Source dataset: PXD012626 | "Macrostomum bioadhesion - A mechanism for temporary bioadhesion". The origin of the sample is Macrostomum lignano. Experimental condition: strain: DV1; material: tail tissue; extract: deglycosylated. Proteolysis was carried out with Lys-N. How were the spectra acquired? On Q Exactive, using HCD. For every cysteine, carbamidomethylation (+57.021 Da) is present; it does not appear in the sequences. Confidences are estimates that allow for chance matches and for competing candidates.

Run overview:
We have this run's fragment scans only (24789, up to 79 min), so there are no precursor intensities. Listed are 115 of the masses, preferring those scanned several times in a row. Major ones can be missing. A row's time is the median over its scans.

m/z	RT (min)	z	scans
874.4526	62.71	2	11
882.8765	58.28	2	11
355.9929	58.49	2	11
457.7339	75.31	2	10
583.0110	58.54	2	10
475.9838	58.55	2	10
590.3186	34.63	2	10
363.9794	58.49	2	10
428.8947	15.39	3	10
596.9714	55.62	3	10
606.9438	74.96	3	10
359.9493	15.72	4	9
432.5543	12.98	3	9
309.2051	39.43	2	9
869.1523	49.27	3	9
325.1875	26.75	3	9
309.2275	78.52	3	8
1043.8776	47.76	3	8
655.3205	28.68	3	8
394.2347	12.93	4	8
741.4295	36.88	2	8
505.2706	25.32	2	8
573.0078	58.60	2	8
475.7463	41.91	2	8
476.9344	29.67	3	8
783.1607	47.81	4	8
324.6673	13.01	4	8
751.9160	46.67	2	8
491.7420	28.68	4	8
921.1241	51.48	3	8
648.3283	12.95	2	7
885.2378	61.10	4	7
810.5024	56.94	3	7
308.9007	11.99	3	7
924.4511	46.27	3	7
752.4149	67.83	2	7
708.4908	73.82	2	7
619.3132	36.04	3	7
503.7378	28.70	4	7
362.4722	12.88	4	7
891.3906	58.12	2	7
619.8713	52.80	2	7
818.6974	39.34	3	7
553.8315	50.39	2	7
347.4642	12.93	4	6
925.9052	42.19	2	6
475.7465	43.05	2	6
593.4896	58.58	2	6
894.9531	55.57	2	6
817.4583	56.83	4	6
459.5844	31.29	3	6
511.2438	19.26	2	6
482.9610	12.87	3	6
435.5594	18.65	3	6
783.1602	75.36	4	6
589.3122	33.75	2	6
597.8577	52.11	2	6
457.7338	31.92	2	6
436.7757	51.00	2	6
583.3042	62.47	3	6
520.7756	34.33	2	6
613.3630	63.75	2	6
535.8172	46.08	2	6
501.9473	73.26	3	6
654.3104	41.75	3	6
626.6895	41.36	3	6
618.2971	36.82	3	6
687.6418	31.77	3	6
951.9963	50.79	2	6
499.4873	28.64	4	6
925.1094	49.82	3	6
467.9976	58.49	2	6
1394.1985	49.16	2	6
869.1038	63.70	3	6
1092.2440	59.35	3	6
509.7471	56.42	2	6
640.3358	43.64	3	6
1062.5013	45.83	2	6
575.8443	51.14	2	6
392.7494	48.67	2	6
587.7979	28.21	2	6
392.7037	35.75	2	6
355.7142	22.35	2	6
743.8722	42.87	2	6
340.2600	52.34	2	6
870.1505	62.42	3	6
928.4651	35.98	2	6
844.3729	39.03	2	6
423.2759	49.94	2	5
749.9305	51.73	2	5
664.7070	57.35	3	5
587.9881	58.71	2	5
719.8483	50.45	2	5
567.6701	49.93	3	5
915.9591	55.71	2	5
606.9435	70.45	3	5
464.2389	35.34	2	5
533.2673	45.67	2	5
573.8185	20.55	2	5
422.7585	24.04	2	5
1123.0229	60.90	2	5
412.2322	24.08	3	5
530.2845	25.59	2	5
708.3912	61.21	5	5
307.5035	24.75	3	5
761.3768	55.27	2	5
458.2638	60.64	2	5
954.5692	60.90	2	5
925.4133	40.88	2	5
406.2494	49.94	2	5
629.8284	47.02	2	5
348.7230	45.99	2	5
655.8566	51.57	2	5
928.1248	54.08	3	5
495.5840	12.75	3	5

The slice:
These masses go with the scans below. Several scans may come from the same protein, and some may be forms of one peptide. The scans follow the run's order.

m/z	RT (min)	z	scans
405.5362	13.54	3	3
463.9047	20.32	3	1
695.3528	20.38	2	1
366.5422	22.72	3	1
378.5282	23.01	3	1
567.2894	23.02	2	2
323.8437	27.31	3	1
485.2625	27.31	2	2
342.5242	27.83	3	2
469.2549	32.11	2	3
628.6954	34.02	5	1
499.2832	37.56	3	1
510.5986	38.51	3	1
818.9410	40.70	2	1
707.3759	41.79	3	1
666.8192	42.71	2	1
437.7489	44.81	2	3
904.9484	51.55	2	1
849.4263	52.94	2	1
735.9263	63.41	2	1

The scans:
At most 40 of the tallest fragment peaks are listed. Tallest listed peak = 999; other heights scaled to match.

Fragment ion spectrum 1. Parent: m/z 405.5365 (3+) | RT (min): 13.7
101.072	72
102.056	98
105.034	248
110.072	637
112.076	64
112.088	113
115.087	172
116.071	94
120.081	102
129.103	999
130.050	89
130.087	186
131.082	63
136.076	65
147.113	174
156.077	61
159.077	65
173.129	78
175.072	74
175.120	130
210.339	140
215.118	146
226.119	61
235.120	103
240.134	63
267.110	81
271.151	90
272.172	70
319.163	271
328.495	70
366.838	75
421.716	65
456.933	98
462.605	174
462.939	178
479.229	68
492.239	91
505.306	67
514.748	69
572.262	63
Top hit: unidentified

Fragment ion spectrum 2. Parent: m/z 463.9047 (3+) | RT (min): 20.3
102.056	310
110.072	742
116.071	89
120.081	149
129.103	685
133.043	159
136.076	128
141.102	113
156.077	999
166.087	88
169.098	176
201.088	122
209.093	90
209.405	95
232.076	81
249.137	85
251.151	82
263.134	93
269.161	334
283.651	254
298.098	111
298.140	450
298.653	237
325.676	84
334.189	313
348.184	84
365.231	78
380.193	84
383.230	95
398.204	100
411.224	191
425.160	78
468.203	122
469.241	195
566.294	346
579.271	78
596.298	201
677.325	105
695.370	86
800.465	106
Top hit: KVHCAVEPAELH (prob. 0.99)
From: Methanethiol oxidase (A0A1I8HDK9)
Ions assigned:
| m/z | ion |
|---|---|
| 102.056 | immonium E |
| 110.072 | immonium H |
| 133.043 | immonium C(cam) |
| 141.102 | internal-PA-CO |
| 156.077 | y1 |
| 169.098 | internal-PA |
| 201.088 | internal-AE |
| 232.076 | internal-CA |
| 251.151 | y2-H2O |
| 263.134 | b4²⁺ |
| 269.161 | y2 |
| 283.651 | y5²⁺ |
| 298.098 | internal-HC |
| 298.140 | internal-EPA |
| 298.653 | b5²⁺ |
| 348.184 | b6²⁺ |
| 365.231 | b3 |
| 380.193 | y3-H2O |
| 398.204 | y3 |
| 411.224 | internal-PAEL |
| 468.203 | internal-VHCA |
| 469.241 | y4 |
| 566.294 | y5 |
| 579.271 | b5-NH3 |
| 596.298 | b5 |
| 677.325 | y6-H2O |
| 695.370 | b6 |

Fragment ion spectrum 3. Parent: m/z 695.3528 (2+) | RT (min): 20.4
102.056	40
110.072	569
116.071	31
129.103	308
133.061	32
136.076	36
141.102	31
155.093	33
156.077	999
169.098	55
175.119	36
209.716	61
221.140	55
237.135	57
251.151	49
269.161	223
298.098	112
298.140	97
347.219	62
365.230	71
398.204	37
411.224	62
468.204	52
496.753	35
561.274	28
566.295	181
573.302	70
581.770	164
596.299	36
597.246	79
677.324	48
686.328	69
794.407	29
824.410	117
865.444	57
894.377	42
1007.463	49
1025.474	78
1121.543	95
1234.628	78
Same neutral mass as scan 2, in a different charge state and at about the same time. The peaks in common include scan 2's b3, b5, y1, y2, y3 and y5.
Top hit: KVHCAVEPAELH (prob. 0.99)
From: Methanethiol oxidase (A0A1I8HDK9)
Ions assigned:
| m/z | ion |
|---|---|
| 102.056 | immonium E |
| 110.072 | immonium H |
| 141.102 | internal-PA-CO |
| 156.077 | y1 |
| 169.098 | internal-PA |
| 237.135 | internal-VH |
| 251.151 | y2-H2O |
| 269.161 | y2 |
| 298.098 | internal-HC |
| 298.140 | internal-EPA |
| 347.219 | b3-H2O |
| 365.230 | b3 |
| 398.204 | y3 |
| 411.224 | internal-PAEL |
| 468.204 | internal-VHCA |
| 496.753 | b9²⁺ |
| 561.274 | b10²⁺ |
| 566.295 | y5 |
| 581.770 | y10²⁺ |
| 596.299 | b5 |
| 677.324 | y6-H2O |
| 794.407 | y7 |
| 824.410 | b7 |
| 865.444 | y8 |
| 1007.463 | y9-H2O |
| 1025.474 | y9 |
| 1121.543 | b10 |
| 1234.628 | b11 |

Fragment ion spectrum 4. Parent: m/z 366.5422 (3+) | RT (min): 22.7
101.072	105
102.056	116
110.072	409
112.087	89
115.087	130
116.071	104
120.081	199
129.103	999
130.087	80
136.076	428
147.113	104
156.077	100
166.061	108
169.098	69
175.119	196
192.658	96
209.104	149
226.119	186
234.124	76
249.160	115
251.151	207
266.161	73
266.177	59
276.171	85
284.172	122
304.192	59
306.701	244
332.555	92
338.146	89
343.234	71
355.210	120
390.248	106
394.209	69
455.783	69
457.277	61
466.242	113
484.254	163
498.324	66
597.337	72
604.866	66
Top hit: KFPQLEAHK (prob. 0.99)
From: Uncharacterized protein (BOX15_Mlig005819g1, A0A267GL96)
Ions assigned:
| m/z | ion |
|---|---|
| 101.072 | immonium Q |
| 102.056 | immonium E |
| 110.072 | immonium H |
| 120.081 | immonium F |
| 129.103 | y1-H2O |
| 130.087 | y1-NH3 |
| 147.113 | y1 |
| 266.161 | y2-H2O |
| 276.171 | b2 |
| 284.172 | y2 |
| 338.146 | internal-EAH |
| 355.210 | y3 |
| 466.242 | y4-H2O |
| 484.254 | y4 |
| 597.337 | y5 |

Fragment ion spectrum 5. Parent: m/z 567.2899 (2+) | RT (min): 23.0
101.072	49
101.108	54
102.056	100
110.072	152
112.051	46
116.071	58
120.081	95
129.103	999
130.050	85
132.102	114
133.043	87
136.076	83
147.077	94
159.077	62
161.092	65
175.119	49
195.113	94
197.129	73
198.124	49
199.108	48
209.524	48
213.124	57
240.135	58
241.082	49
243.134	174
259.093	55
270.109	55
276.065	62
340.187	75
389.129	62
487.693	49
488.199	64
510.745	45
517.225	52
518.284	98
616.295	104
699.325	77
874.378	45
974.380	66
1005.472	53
Top hit: KSADDVKEEL (prob. 0.90)
From: HATPase_c domain-containing protein (A0A1I8IB98)
Ions assigned:
| m/z | ion |
|---|---|
| 101.108 | a1 |
| 102.056 | immonium E |
| 132.102 | y1 |
| 198.124 | b2-H2O |
| 199.108 | b2-NH3 |
| 243.134 | y2-H2O |
| 517.225 | b5 |
| 518.284 | y4 |
| 616.295 | b6 |
| 1005.472 | y9 |

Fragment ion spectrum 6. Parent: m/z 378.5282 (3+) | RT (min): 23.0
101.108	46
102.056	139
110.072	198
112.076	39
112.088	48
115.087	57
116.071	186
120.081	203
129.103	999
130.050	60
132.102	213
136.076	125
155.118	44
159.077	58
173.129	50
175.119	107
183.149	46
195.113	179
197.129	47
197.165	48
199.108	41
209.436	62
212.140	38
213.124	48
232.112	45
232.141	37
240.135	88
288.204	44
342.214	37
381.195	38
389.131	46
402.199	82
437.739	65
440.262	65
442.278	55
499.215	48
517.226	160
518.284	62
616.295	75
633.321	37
Same neutral mass as scan 5, at another charge and at about the same time. The peaks in common include scan 5's b5, b6, y1 and y4.
Top hit: KSADDVKEEL (prob. 0.90)
From: HATPase_c domain-containing protein (A0A1I8IB98)
Ions assigned:
| m/z | ion |
|---|---|
| 101.108 | a1 |
| 102.056 | immonium E |
| 132.102 | y1 |
| 199.108 | b2-NH3 |
| 402.199 | b4 |
| 499.215 | b5-H2O |
| 517.226 | b5 |
| 518.284 | y4 |
| 616.295 | b6 |

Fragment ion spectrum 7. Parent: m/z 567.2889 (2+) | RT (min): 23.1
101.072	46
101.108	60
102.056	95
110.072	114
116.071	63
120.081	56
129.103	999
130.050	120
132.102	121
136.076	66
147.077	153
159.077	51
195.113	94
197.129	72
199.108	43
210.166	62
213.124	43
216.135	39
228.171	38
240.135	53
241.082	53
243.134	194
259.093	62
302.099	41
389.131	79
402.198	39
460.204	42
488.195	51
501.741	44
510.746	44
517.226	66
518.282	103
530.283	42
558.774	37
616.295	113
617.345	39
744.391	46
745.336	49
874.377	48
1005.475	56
The same neutral mass as scan 6, in a different charge state and at about the same time. The peaks in common include scan 6's b4, b5, b6, y1 and y4.
Top hit: KSADDVKEEL (prob. 0.99)
From: HATPase_c domain-containing protein (A0A1I8IB98)
Ions assigned:
| m/z | ion |
|---|---|
| 101.108 | a1 |
| 102.056 | immonium E |
| 132.102 | y1 |
| 199.108 | b2-NH3 |
| 216.135 | b2 |
| 243.134 | y2-H2O |
| 302.099 | internal-ADD |
| 389.131 | internal-SADD |
| 402.198 | b4 |
| 501.741 | b9²⁺ |
| 517.226 | b5 |
| 518.282 | y4 |
| 558.774 | precursor-NH3²⁺ |
| 616.295 | b6 |
| 617.345 | y5 |
| 744.391 | b7 |
| 1005.475 | y9 |

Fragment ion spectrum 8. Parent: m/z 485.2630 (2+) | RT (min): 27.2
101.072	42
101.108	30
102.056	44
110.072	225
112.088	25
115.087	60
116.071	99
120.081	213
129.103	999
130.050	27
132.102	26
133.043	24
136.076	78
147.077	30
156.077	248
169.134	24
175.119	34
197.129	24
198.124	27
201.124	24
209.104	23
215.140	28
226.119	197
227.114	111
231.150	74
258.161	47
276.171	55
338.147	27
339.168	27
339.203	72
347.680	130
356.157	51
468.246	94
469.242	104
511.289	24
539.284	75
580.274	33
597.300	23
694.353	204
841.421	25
Against scan 4, the neutral mass is about 128.09 Da lighter. Shared peaks include scan 4's b2. Shifted by that mass: scan 4's y2 to 156.077 (y1 here), y3 to 227.114 (y2 here), y4 to 356.157 (y3 here), y5 to 469.242 (y4 here).
Top hit: KFPQLEAH (prob. 0.99)
From: Uncharacterized protein (BOX15_Mlig005819g1, A0A267GL96)
Ions assigned:
| m/z | ion |
|---|---|
| 101.072 | immonium Q |
| 101.108 | a1 |
| 102.056 | immonium E |
| 110.072 | immonium H |
| 120.081 | immonium F |
| 156.077 | y1 |
| 209.104 | y2-H2O |
| 226.119 | y4-H2O²⁺ |
| 227.114 | y2 |
| 258.161 | b2-H2O |
| 276.171 | b2 |
| 338.147 | y3-H2O |
| 339.168 | y6-NH3²⁺ |
| 339.203 | internal-PQL |
| 347.680 | y6²⁺ |
| 356.157 | y3 |
| 468.246 | internal-PQLE |
| 469.242 | y4 |
| 539.284 | internal-PQLEA |
| 580.274 | y5-NH3 |
| 597.300 | y5 |
| 694.353 | y6 |
| 841.421 | y7 |

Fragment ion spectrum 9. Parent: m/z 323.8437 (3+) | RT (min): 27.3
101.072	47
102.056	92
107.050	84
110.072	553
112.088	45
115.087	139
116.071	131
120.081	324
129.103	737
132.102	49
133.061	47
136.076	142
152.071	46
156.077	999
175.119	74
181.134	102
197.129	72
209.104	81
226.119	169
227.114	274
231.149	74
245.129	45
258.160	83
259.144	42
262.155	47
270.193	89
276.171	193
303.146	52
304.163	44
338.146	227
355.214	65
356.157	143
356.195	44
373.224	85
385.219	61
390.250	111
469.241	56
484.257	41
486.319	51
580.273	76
Same neutral mass as scan 8, in a different charge state and at about the same time. Shared peaks include that scan's b2, y1, y2, y3 and y4.
Top hit: KFPQLEAH (prob. 0.99)
From: Uncharacterized protein (BOX15_Mlig005819g1, A0A267GL96)
Ions assigned:
| m/z | ion |
|---|---|
| 101.072 | immonium Q |
| 102.056 | immonium E |
| 110.072 | immonium H |
| 120.081 | immonium F |
| 156.077 | y1 |
| 209.104 | y2-H2O |
| 226.119 | y4-H2O²⁺ |
| 227.114 | y2 |
| 245.129 | internal-FP |
| 258.160 | b2-H2O |
| 259.144 | b2-NH3 |
| 276.171 | b2 |
| 338.146 | y3-H2O |
| 355.214 | b3-H2O |
| 356.157 | y3 |
| 356.195 | b3-NH3 |
| 373.224 | b3 |
| 469.241 | y4 |
| 484.257 | b4-NH3 |
| 580.273 | y5-NH3 |

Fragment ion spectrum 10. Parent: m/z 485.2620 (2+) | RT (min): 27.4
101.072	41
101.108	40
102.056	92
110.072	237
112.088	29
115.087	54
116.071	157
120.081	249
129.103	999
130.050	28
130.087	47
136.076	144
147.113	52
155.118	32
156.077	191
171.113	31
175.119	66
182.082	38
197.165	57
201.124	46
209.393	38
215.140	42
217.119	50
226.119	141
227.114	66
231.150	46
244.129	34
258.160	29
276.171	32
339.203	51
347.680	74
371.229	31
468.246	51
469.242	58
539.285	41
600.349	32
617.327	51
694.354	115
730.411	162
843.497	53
Same neutral mass as scan 9, in a different charge state and at about the same time. Recurring here: scan 9's b2, y1, y2 and y4.
Top hit: KFPQLEAH (prob. 0.95)
From: Uncharacterized protein (BOX15_Mlig005819g1, A0A267GL96)
Ions assigned:
| m/z | ion |
|---|---|
| 101.072 | immonium Q |
| 101.108 | a1 |
| 102.056 | immonium E |
| 110.072 | immonium H |
| 120.081 | immonium F |
| 156.077 | y1 |
| 226.119 | y4-H2O²⁺ |
| 227.114 | y2 |
| 258.160 | b2-H2O |
| 276.171 | b2 |
| 339.203 | internal-PQL |
| 347.680 | y6²⁺ |
| 468.246 | internal-PQLE |
| 469.242 | y4 |
| 539.285 | internal-PQLEA |
| 694.354 | y6 |

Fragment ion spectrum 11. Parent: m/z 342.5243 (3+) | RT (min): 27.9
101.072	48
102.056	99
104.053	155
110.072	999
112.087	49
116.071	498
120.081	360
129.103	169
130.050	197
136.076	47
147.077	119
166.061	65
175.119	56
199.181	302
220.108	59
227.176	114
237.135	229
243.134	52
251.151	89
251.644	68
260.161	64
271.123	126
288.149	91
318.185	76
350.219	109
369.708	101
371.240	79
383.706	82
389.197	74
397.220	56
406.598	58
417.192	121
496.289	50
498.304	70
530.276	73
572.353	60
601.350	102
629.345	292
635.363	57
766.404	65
Top hit: MRLLDQHL (prob. 0.25); else MRLLDHQL (prob. 0.10); else another sequence or form (prob. 0.65)
Two adjacent residues could be the other way round.
From: EGF-like domain-containing protein (BOX15_Mlig029118g1, A0A267DIM6), if the peptide is right
Ions assigned, taking the likeliest candidate:
| m/z | ion |
|---|---|
| 101.072 | immonium Q |
| 104.053 | immonium M |
| 110.072 | immonium H |
| 112.087 | immonium R-NH3 |
| 251.151 | y2-H2O |
| 271.123 | b2-NH3 |
| 288.149 | b2 |
| 369.708 | y6²⁺ |
| 397.220 | y3 |
| 498.304 | internal-RLLD |
| 601.350 | a5 |
| 629.345 | b5 |

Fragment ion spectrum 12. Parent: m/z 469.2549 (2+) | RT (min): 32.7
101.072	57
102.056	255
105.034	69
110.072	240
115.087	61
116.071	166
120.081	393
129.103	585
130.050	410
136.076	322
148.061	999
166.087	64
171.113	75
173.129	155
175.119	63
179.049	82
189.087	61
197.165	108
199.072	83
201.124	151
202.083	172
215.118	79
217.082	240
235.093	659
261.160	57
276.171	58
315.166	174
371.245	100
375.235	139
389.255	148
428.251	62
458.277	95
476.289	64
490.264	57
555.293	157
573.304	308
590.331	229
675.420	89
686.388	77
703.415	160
Top hit: KFLSNLSE (prob. 0.99)
From: Peptidase_M3 domain-containing protein (A0A1I8IUL6)
Ions assigned:
| m/z | ion |
|---|---|
| 102.056 | immonium E |
| 120.081 | immonium F |
| 130.050 | y1-H2O |
| 148.061 | y1 |
| 173.129 | internal-LS-CO |
| 201.124 | internal-LS |
| 202.083 | internal-SN |
| 217.082 | y2-H2O |
| 235.093 | y2 |
| 261.160 | internal-FL |
| 276.171 | b2 |
| 315.166 | internal-LSN |
| 371.245 | b3-H2O |
| 389.255 | b3 |
| 428.251 | internal-LSNL |
| 458.277 | b4-H2O |
| 476.289 | b4 |
| 573.304 | b5-NH3 |
| 590.331 | b5 |
| 675.420 | a6 |
| 686.388 | b6-NH3 |
| 703.415 | b6 |

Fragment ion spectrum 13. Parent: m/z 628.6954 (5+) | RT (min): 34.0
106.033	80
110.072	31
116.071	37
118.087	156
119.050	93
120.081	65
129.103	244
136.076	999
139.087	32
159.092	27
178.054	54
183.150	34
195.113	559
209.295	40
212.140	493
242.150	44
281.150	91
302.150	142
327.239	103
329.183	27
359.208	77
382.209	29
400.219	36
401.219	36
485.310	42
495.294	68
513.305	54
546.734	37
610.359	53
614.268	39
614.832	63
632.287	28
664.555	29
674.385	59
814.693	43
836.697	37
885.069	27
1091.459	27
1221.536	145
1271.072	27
Top hit: no confident match

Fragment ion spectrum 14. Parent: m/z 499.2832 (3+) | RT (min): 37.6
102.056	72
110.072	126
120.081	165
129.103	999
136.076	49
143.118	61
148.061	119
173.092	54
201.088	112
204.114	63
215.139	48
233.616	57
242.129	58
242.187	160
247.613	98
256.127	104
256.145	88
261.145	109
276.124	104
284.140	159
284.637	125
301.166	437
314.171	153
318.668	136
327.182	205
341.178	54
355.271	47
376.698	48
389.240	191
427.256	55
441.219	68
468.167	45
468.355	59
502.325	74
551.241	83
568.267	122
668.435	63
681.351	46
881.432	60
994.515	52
Top hit: KMNHGIAELIKIE (prob. 0.99)
From: Arginine kinase (BOX15_Mlig007430g1, A0A267F4U7)
Ions assigned:
| m/z | ion |
|---|---|
| 102.056 | immonium E |
| 110.072 | immonium H |
| 148.061 | y1 |
| 247.613 | b4-NH3²⁺ |
| 256.127 | b4²⁺ |
| 261.145 | y2 |
| 276.124 | b5-NH3²⁺ |
| 284.637 | b5²⁺ |
| 314.171 | internal-IAE |
| 341.178 | b6²⁺ |
| 355.271 | internal-LIK |
| 376.698 | b7²⁺ |
| 389.240 | y3 |
| 427.256 | internal-IAEL |
| 441.219 | b8²⁺ |
| 468.355 | internal-LIKI |
| 502.325 | y4 |
| 551.241 | b5-NH3 |
| 568.267 | b5 |
| 681.351 | b6 |
| 881.432 | b8 |
| 994.515 | b9 |

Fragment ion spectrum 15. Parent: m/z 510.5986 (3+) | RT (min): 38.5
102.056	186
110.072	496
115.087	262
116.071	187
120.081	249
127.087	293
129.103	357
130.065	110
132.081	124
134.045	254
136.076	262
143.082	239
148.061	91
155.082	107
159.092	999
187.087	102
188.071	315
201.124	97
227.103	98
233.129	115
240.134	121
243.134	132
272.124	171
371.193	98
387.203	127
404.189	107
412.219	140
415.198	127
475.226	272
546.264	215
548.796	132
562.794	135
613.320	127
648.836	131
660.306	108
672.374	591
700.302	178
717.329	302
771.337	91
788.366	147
Top hit: KEPGPYWPRLTAD (prob. 0.75); else another sequence or form (prob. 0.25)
From: CS domain-containing protein (BOX15_Mlig002275g3, A0A267DLZ7), if the peptide is right
Ions assigned:
| m/z | ion |
|---|---|
| 102.056 | immonium E |
| 134.045 | y1 |
| 136.076 | immonium Y |
| 159.092 | immonium W |
| 240.134 | b2-H2O |
| 412.219 | b4 |
| 415.198 | internal-PGPY |
| 672.374 | y6 |

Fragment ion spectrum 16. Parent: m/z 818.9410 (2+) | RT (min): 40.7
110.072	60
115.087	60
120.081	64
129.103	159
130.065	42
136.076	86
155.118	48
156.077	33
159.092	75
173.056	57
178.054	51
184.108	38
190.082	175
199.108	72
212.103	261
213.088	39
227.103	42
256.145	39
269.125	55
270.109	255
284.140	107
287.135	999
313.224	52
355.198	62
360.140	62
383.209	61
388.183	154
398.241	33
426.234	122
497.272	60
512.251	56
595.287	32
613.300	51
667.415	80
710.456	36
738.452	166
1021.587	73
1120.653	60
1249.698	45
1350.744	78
Top hit: KIAPTGVAPWVETPNG (prob. 0.99)
From: Uncharacterized protein (BOX15_Mlig005819g1, A0A267GL96)
Ions assigned:
| m/z | ion |
|---|---|
| 159.092 | immonium W |
| 173.056 | y2-NH3 |
| 184.108 | internal-PN-CO |
| 190.082 | y2 |
| 199.108 | internal-PT |
| 212.103 | internal-PN |
| 256.145 | internal-PW-CO |
| 269.125 | y3-H2O |
| 270.109 | y3-NH3 |
| 284.140 | internal-PW |
| 287.135 | y3 |
| 313.224 | b3 |
| 355.198 | internal-PTGV |
| 383.209 | internal-PWV |
| 388.183 | y4 |
| 426.234 | internal-PTGVA |
| 512.251 | internal-PWVE |
| 613.300 | internal-PWVET |
| 667.415 | b7 |
| 710.456 | a8 |
| 738.452 | b8 |
| 1021.587 | b10 |
| 1120.653 | b11 |
| 1249.698 | b12 |
| 1350.744 | b13 |

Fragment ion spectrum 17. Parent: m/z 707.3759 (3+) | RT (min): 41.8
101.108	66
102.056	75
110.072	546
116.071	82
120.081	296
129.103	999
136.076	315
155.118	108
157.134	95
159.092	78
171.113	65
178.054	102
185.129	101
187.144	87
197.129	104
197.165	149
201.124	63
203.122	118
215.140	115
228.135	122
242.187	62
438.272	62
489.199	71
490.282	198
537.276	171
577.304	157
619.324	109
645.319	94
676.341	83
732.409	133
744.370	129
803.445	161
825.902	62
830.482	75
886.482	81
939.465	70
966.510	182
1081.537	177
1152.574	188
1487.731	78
Top hit: KLLNYPTHADYALELRMA picked at isotope +1 (prob. 0.99)
From: Peptidase_M3 domain-containing protein (A0A1I8IUL6)
Ions assigned:
| m/z | ion |
|---|---|
| 101.108 | a1 |
| 102.056 | immonium E |
| 110.072 | immonium H |
| 136.076 | immonium Y |
| 157.134 | internal-AL-CO |
| 185.129 | internal-AL |
| 228.135 | internal-LN |
| 242.187 | b2 |
| 490.282 | y4 |
| 577.304 | b10²⁺ |
| 619.324 | y5 |
| 645.319 | y11²⁺ |
| 732.409 | y6 |
| 744.370 | y13²⁺ |
| 803.445 | y7 |
| 825.902 | y14²⁺ |
| 830.482 | b7 |
| 939.465 | y16²⁺ |
| 966.510 | y8 |
| 1081.537 | y9 |
| 1152.574 | y10 |
| 1487.731 | y13 |

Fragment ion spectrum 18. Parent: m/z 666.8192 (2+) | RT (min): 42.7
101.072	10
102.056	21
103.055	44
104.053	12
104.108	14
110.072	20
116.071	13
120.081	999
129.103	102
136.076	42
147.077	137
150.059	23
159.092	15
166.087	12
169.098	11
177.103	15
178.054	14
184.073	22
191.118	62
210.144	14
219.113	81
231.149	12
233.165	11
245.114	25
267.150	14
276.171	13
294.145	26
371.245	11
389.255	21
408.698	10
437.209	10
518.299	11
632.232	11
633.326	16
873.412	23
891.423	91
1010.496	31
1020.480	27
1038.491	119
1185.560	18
Top hit: KFIEDGGSGFFAG picked at isotope +1 (prob. 0.99)
From: Uncharacterized protein (BOX15_Mlig005819g1, A0A267GL96)
Ions assigned:
| m/z | ion |
|---|---|
| 102.056 | immonium E |
| 120.081 | immonium F |
| 147.077 | y2 |
| 191.118 | internal-FA-CO |
| 219.113 | internal-FA |
| 276.171 | b2 |
| 294.145 | y3 |
| 371.245 | b3-H2O |
| 389.255 | b3 |
| 408.698 | b8-H2O²⁺ |
| 437.209 | b9-H2O²⁺ |
| 518.299 | b4 |
| 633.326 | b5 |
| 873.412 | b9-H2O |
| 891.423 | b9 |
| 1010.496 | a10 |
| 1020.480 | b10-H2O |
| 1038.491 | b10 |
| 1185.560 | b11 |

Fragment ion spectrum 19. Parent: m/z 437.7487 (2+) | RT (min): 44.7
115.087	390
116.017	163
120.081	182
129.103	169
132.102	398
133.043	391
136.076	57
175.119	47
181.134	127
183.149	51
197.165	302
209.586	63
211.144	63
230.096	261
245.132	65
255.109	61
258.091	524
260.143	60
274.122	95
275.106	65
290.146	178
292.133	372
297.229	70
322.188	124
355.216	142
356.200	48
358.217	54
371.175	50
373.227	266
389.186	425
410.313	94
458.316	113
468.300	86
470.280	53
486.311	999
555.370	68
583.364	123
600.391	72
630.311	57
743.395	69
Top hit: KMILPCL (prob. 0.99)
From: Methanethiol oxidase (A0A1I8HDK9)
Ions assigned:
| m/z | ion |
|---|---|
| 132.102 | y1 |
| 133.043 | immonium C(cam) |
| 183.149 | internal-LP-CO |
| 211.144 | internal-LP |
| 230.096 | internal-PC-CO |
| 245.132 | internal-MI |
| 258.091 | internal-PC |
| 260.143 | b2 |
| 274.122 | y2-H2O |
| 292.133 | y2 |
| 355.216 | b3-H2O |
| 356.200 | b3-NH3 |
| 358.217 | internal-MIL |
| 371.175 | y3-H2O |
| 373.227 | b3 |
| 389.186 | y3 |
| 458.316 | a4 |
| 468.300 | b4-H2O |
| 486.311 | b4 |
| 555.370 | a5 |
| 583.364 | b5 |
| 743.395 | b6 |

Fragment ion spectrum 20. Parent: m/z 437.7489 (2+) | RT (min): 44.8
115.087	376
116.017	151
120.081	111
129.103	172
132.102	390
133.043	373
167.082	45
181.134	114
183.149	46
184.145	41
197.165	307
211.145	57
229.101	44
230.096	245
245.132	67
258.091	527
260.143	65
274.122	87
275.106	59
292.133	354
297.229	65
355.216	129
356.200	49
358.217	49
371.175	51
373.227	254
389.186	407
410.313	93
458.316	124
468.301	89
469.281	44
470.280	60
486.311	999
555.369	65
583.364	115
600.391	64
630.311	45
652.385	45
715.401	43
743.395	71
Same precursor as scan 19 and at about the same time. Shared peaks include that scan's b2, b3, b4, b5, b6, y1, y2 and y3.
Top hit: KMILPCL (prob. 0.99)
From: Methanethiol oxidase (A0A1I8HDK9)
Ions assigned:
| m/z | ion |
|---|---|
| 132.102 | y1 |
| 133.043 | immonium C(cam) |
| 183.149 | internal-LP-CO |
| 211.145 | internal-LP |
| 230.096 | internal-PC-CO |
| 245.132 | internal-MI |
| 258.091 | internal-PC |
| 260.143 | b2 |
| 274.122 | y2-H2O |
| 292.133 | y2 |
| 355.216 | b3-H2O |
| 356.200 | b3-NH3 |
| 358.217 | internal-MIL |
| 371.175 | y3-H2O |
| 373.227 | b3 |
| 389.186 | y3 |
| 458.316 | a4 |
| 468.301 | b4-H2O |
| 469.281 | b4-NH3 |
| 486.311 | b4 |
| 555.369 | a5 |
| 583.364 | b5 |
| 715.401 | a6 |
| 743.395 | b6 |

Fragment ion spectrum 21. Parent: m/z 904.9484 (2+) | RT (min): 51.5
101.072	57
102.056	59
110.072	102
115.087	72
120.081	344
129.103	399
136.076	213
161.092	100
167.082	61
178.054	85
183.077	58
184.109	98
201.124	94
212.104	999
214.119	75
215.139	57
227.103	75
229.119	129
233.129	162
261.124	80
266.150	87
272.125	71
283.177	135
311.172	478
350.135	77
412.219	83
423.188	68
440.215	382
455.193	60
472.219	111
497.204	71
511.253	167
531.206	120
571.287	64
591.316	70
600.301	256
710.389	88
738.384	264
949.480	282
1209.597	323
Top hit: KLSDFFPNPYPNVEAA (prob. 0.90)
From: Cytochrome c domain-containing protein (A0A1I8I9V3)
Ions assigned:
| m/z | ion |
|---|---|
| 102.056 | immonium E |
| 120.081 | immonium F |
| 136.076 | immonium Y |
| 161.092 | y2 |
| 272.125 | y3-H2O |
| 311.172 | internal-PNV |
| 350.135 | internal-SDF |
| 440.215 | internal-PNVE |
| 472.219 | internal-PNPY |
| 497.204 | internal-SDFF |
| 511.253 | internal-PNVEA |
| 571.287 | internal-PYPNV |
| 591.316 | b5 |
| 600.301 | y6 |
| 710.389 | a6 |
| 738.384 | b6 |
| 949.480 | b8 |
| 1209.597 | b10 |

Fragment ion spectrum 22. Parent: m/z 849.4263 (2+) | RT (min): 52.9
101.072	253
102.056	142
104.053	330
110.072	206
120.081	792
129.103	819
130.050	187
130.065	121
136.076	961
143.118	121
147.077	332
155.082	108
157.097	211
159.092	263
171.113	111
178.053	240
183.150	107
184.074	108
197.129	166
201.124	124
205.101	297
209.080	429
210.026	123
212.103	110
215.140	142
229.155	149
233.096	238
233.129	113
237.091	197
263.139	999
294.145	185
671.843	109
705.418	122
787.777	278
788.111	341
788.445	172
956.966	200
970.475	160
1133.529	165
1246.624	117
Top hit: KNWQALNDYLLTMS picked at isotope +1 (prob. 0.85); else another sequence or form (prob. 0.15)
From: PCI domain-containing protein (BOX15_Mlig025913g1, A0A267H7K1)
Ions assigned:
| m/z | ion |
|---|---|
| 101.072 | immonium Q |
| 104.053 | immonium M |
| 136.076 | immonium Y |
| 159.092 | immonium W |
| 237.091 | y2 |
| 671.843 | b11-NH3²⁺ |
| 970.475 | b8 |
| 1133.529 | b9 |
| 1246.624 | b10 |

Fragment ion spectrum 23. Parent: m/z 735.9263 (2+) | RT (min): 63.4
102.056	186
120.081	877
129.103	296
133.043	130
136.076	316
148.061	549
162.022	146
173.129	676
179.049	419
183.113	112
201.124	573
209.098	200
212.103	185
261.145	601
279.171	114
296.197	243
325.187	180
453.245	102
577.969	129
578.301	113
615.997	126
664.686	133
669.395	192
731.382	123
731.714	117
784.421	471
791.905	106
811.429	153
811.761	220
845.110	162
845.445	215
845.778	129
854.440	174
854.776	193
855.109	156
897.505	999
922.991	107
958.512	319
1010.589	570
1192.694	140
Top hit: KLNEALDLILSLE (prob. 0.99)
From: PCI domain-containing protein (BOX15_Mlig025913g1, A0A267H7K1)
Ions assigned:
| m/z | ion |
|---|---|
| 102.056 | immonium E |
| 148.061 | y1 |
| 261.145 | y2 |
| 669.395 | b6 |
| 784.421 | b7 |
| 897.505 | b8 |
| 1010.589 | b9 |
| 1192.694 | b11-H2O |

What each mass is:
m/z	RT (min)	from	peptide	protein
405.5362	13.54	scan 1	unknown	-
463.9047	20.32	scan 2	KVHCAVEPAELH	Methanethiol oxidase (A0A1I8HDK9)
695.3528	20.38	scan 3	KVHCAVEPAELH	Methanethiol oxidase (A0A1I8HDK9)
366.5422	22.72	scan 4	KFPQLEAHK	Uncharacterized protein (A0A267GL96)
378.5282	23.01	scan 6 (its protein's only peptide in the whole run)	KSADDVKEEL	HATPase_c domain-containing protein (A0A1I8IB98) (rests on one peptide)
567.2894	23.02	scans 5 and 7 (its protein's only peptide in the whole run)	KSADDVKEEL	HATPase_c domain-containing protein (A0A1I8IB98) (rests on one peptide)
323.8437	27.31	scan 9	KFPQLEAH	Uncharacterized protein (A0A267GL96)
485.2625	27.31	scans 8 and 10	KFPQLEAH	Uncharacterized protein (A0A267GL96)
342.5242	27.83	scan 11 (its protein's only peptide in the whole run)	MRLLDQHL (only a guess)	EGF-like domain-containing protein (A0A267DIM6), if the peptide is right (rests on one peptide)
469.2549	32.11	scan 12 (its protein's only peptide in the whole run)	KFLSNLSE	Peptidase_M3 domain-containing protein (A0A1I8IUL6) (rests on one peptide)
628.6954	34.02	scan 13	unknown	-
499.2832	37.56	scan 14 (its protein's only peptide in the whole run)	KMNHGIAELIKIE	Arginine kinase (A0A267F4U7) (rests on one peptide)
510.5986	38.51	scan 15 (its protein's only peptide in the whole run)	KEPGPYWPRLTAD (uncertain)	CS domain-containing protein (A0A267DLZ7), if the peptide is right (rests on one peptide)
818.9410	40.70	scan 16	KIAPTGVAPWVETPNG	Uncharacterized protein (A0A267GL96)
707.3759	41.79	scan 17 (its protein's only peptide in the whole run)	KLLNYPTHADYALELRMA picked at isotope +1	Peptidase_M3 domain-containing protein (A0A1I8IUL6) (rests on one peptide)
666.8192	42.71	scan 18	KFIEDGGSGFFAG picked at isotope +1	Uncharacterized protein (A0A267GL96)
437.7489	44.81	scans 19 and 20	KMILPCL	Methanethiol oxidase (A0A1I8HDK9)
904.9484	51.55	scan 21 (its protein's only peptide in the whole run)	KLSDFFPNPYPNVEAA	Cytochrome c domain-containing protein (A0A1I8I9V3) (rests on one peptide)
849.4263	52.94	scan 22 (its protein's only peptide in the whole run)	KNWQALNDYLLTMS picked at isotope +1	PCI domain-containing protein (A0A267H7K1) (rests on one peptide)
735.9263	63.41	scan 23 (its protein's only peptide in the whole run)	KLNEALDLILSLE	PCI domain-containing protein (A0A267H7K1) (rests on one peptide)

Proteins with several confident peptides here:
- Scans 2, 3, 19 and 20: 2 peptides of Methanethiol oxidase (A0A1I8HDK9). These scans cover residues 90-96 and 115-126 of its 474 residues.
- Scans 4, 8, 9, 10, 16 and 18: 4 peptides of Uncharacterized protein (BOX15_Mlig005819g1, A0A267GL96). These scans cover residues 74-89, 164-176 and 202-210 of its 232 residues.
- Scans 12 and 17: 2 peptides of Peptidase_M3 domain-containing protein (A0A1I8IUL6). These scans cover residues 295-312 and 320-327 of its 707 residues.
- Scans 22 and 23: 2 peptides of PCI domain-containing protein (BOX15_Mlig025913g1, A0A267H7K1). These scans cover residues 31-43 and 70-83 of its 436 residues.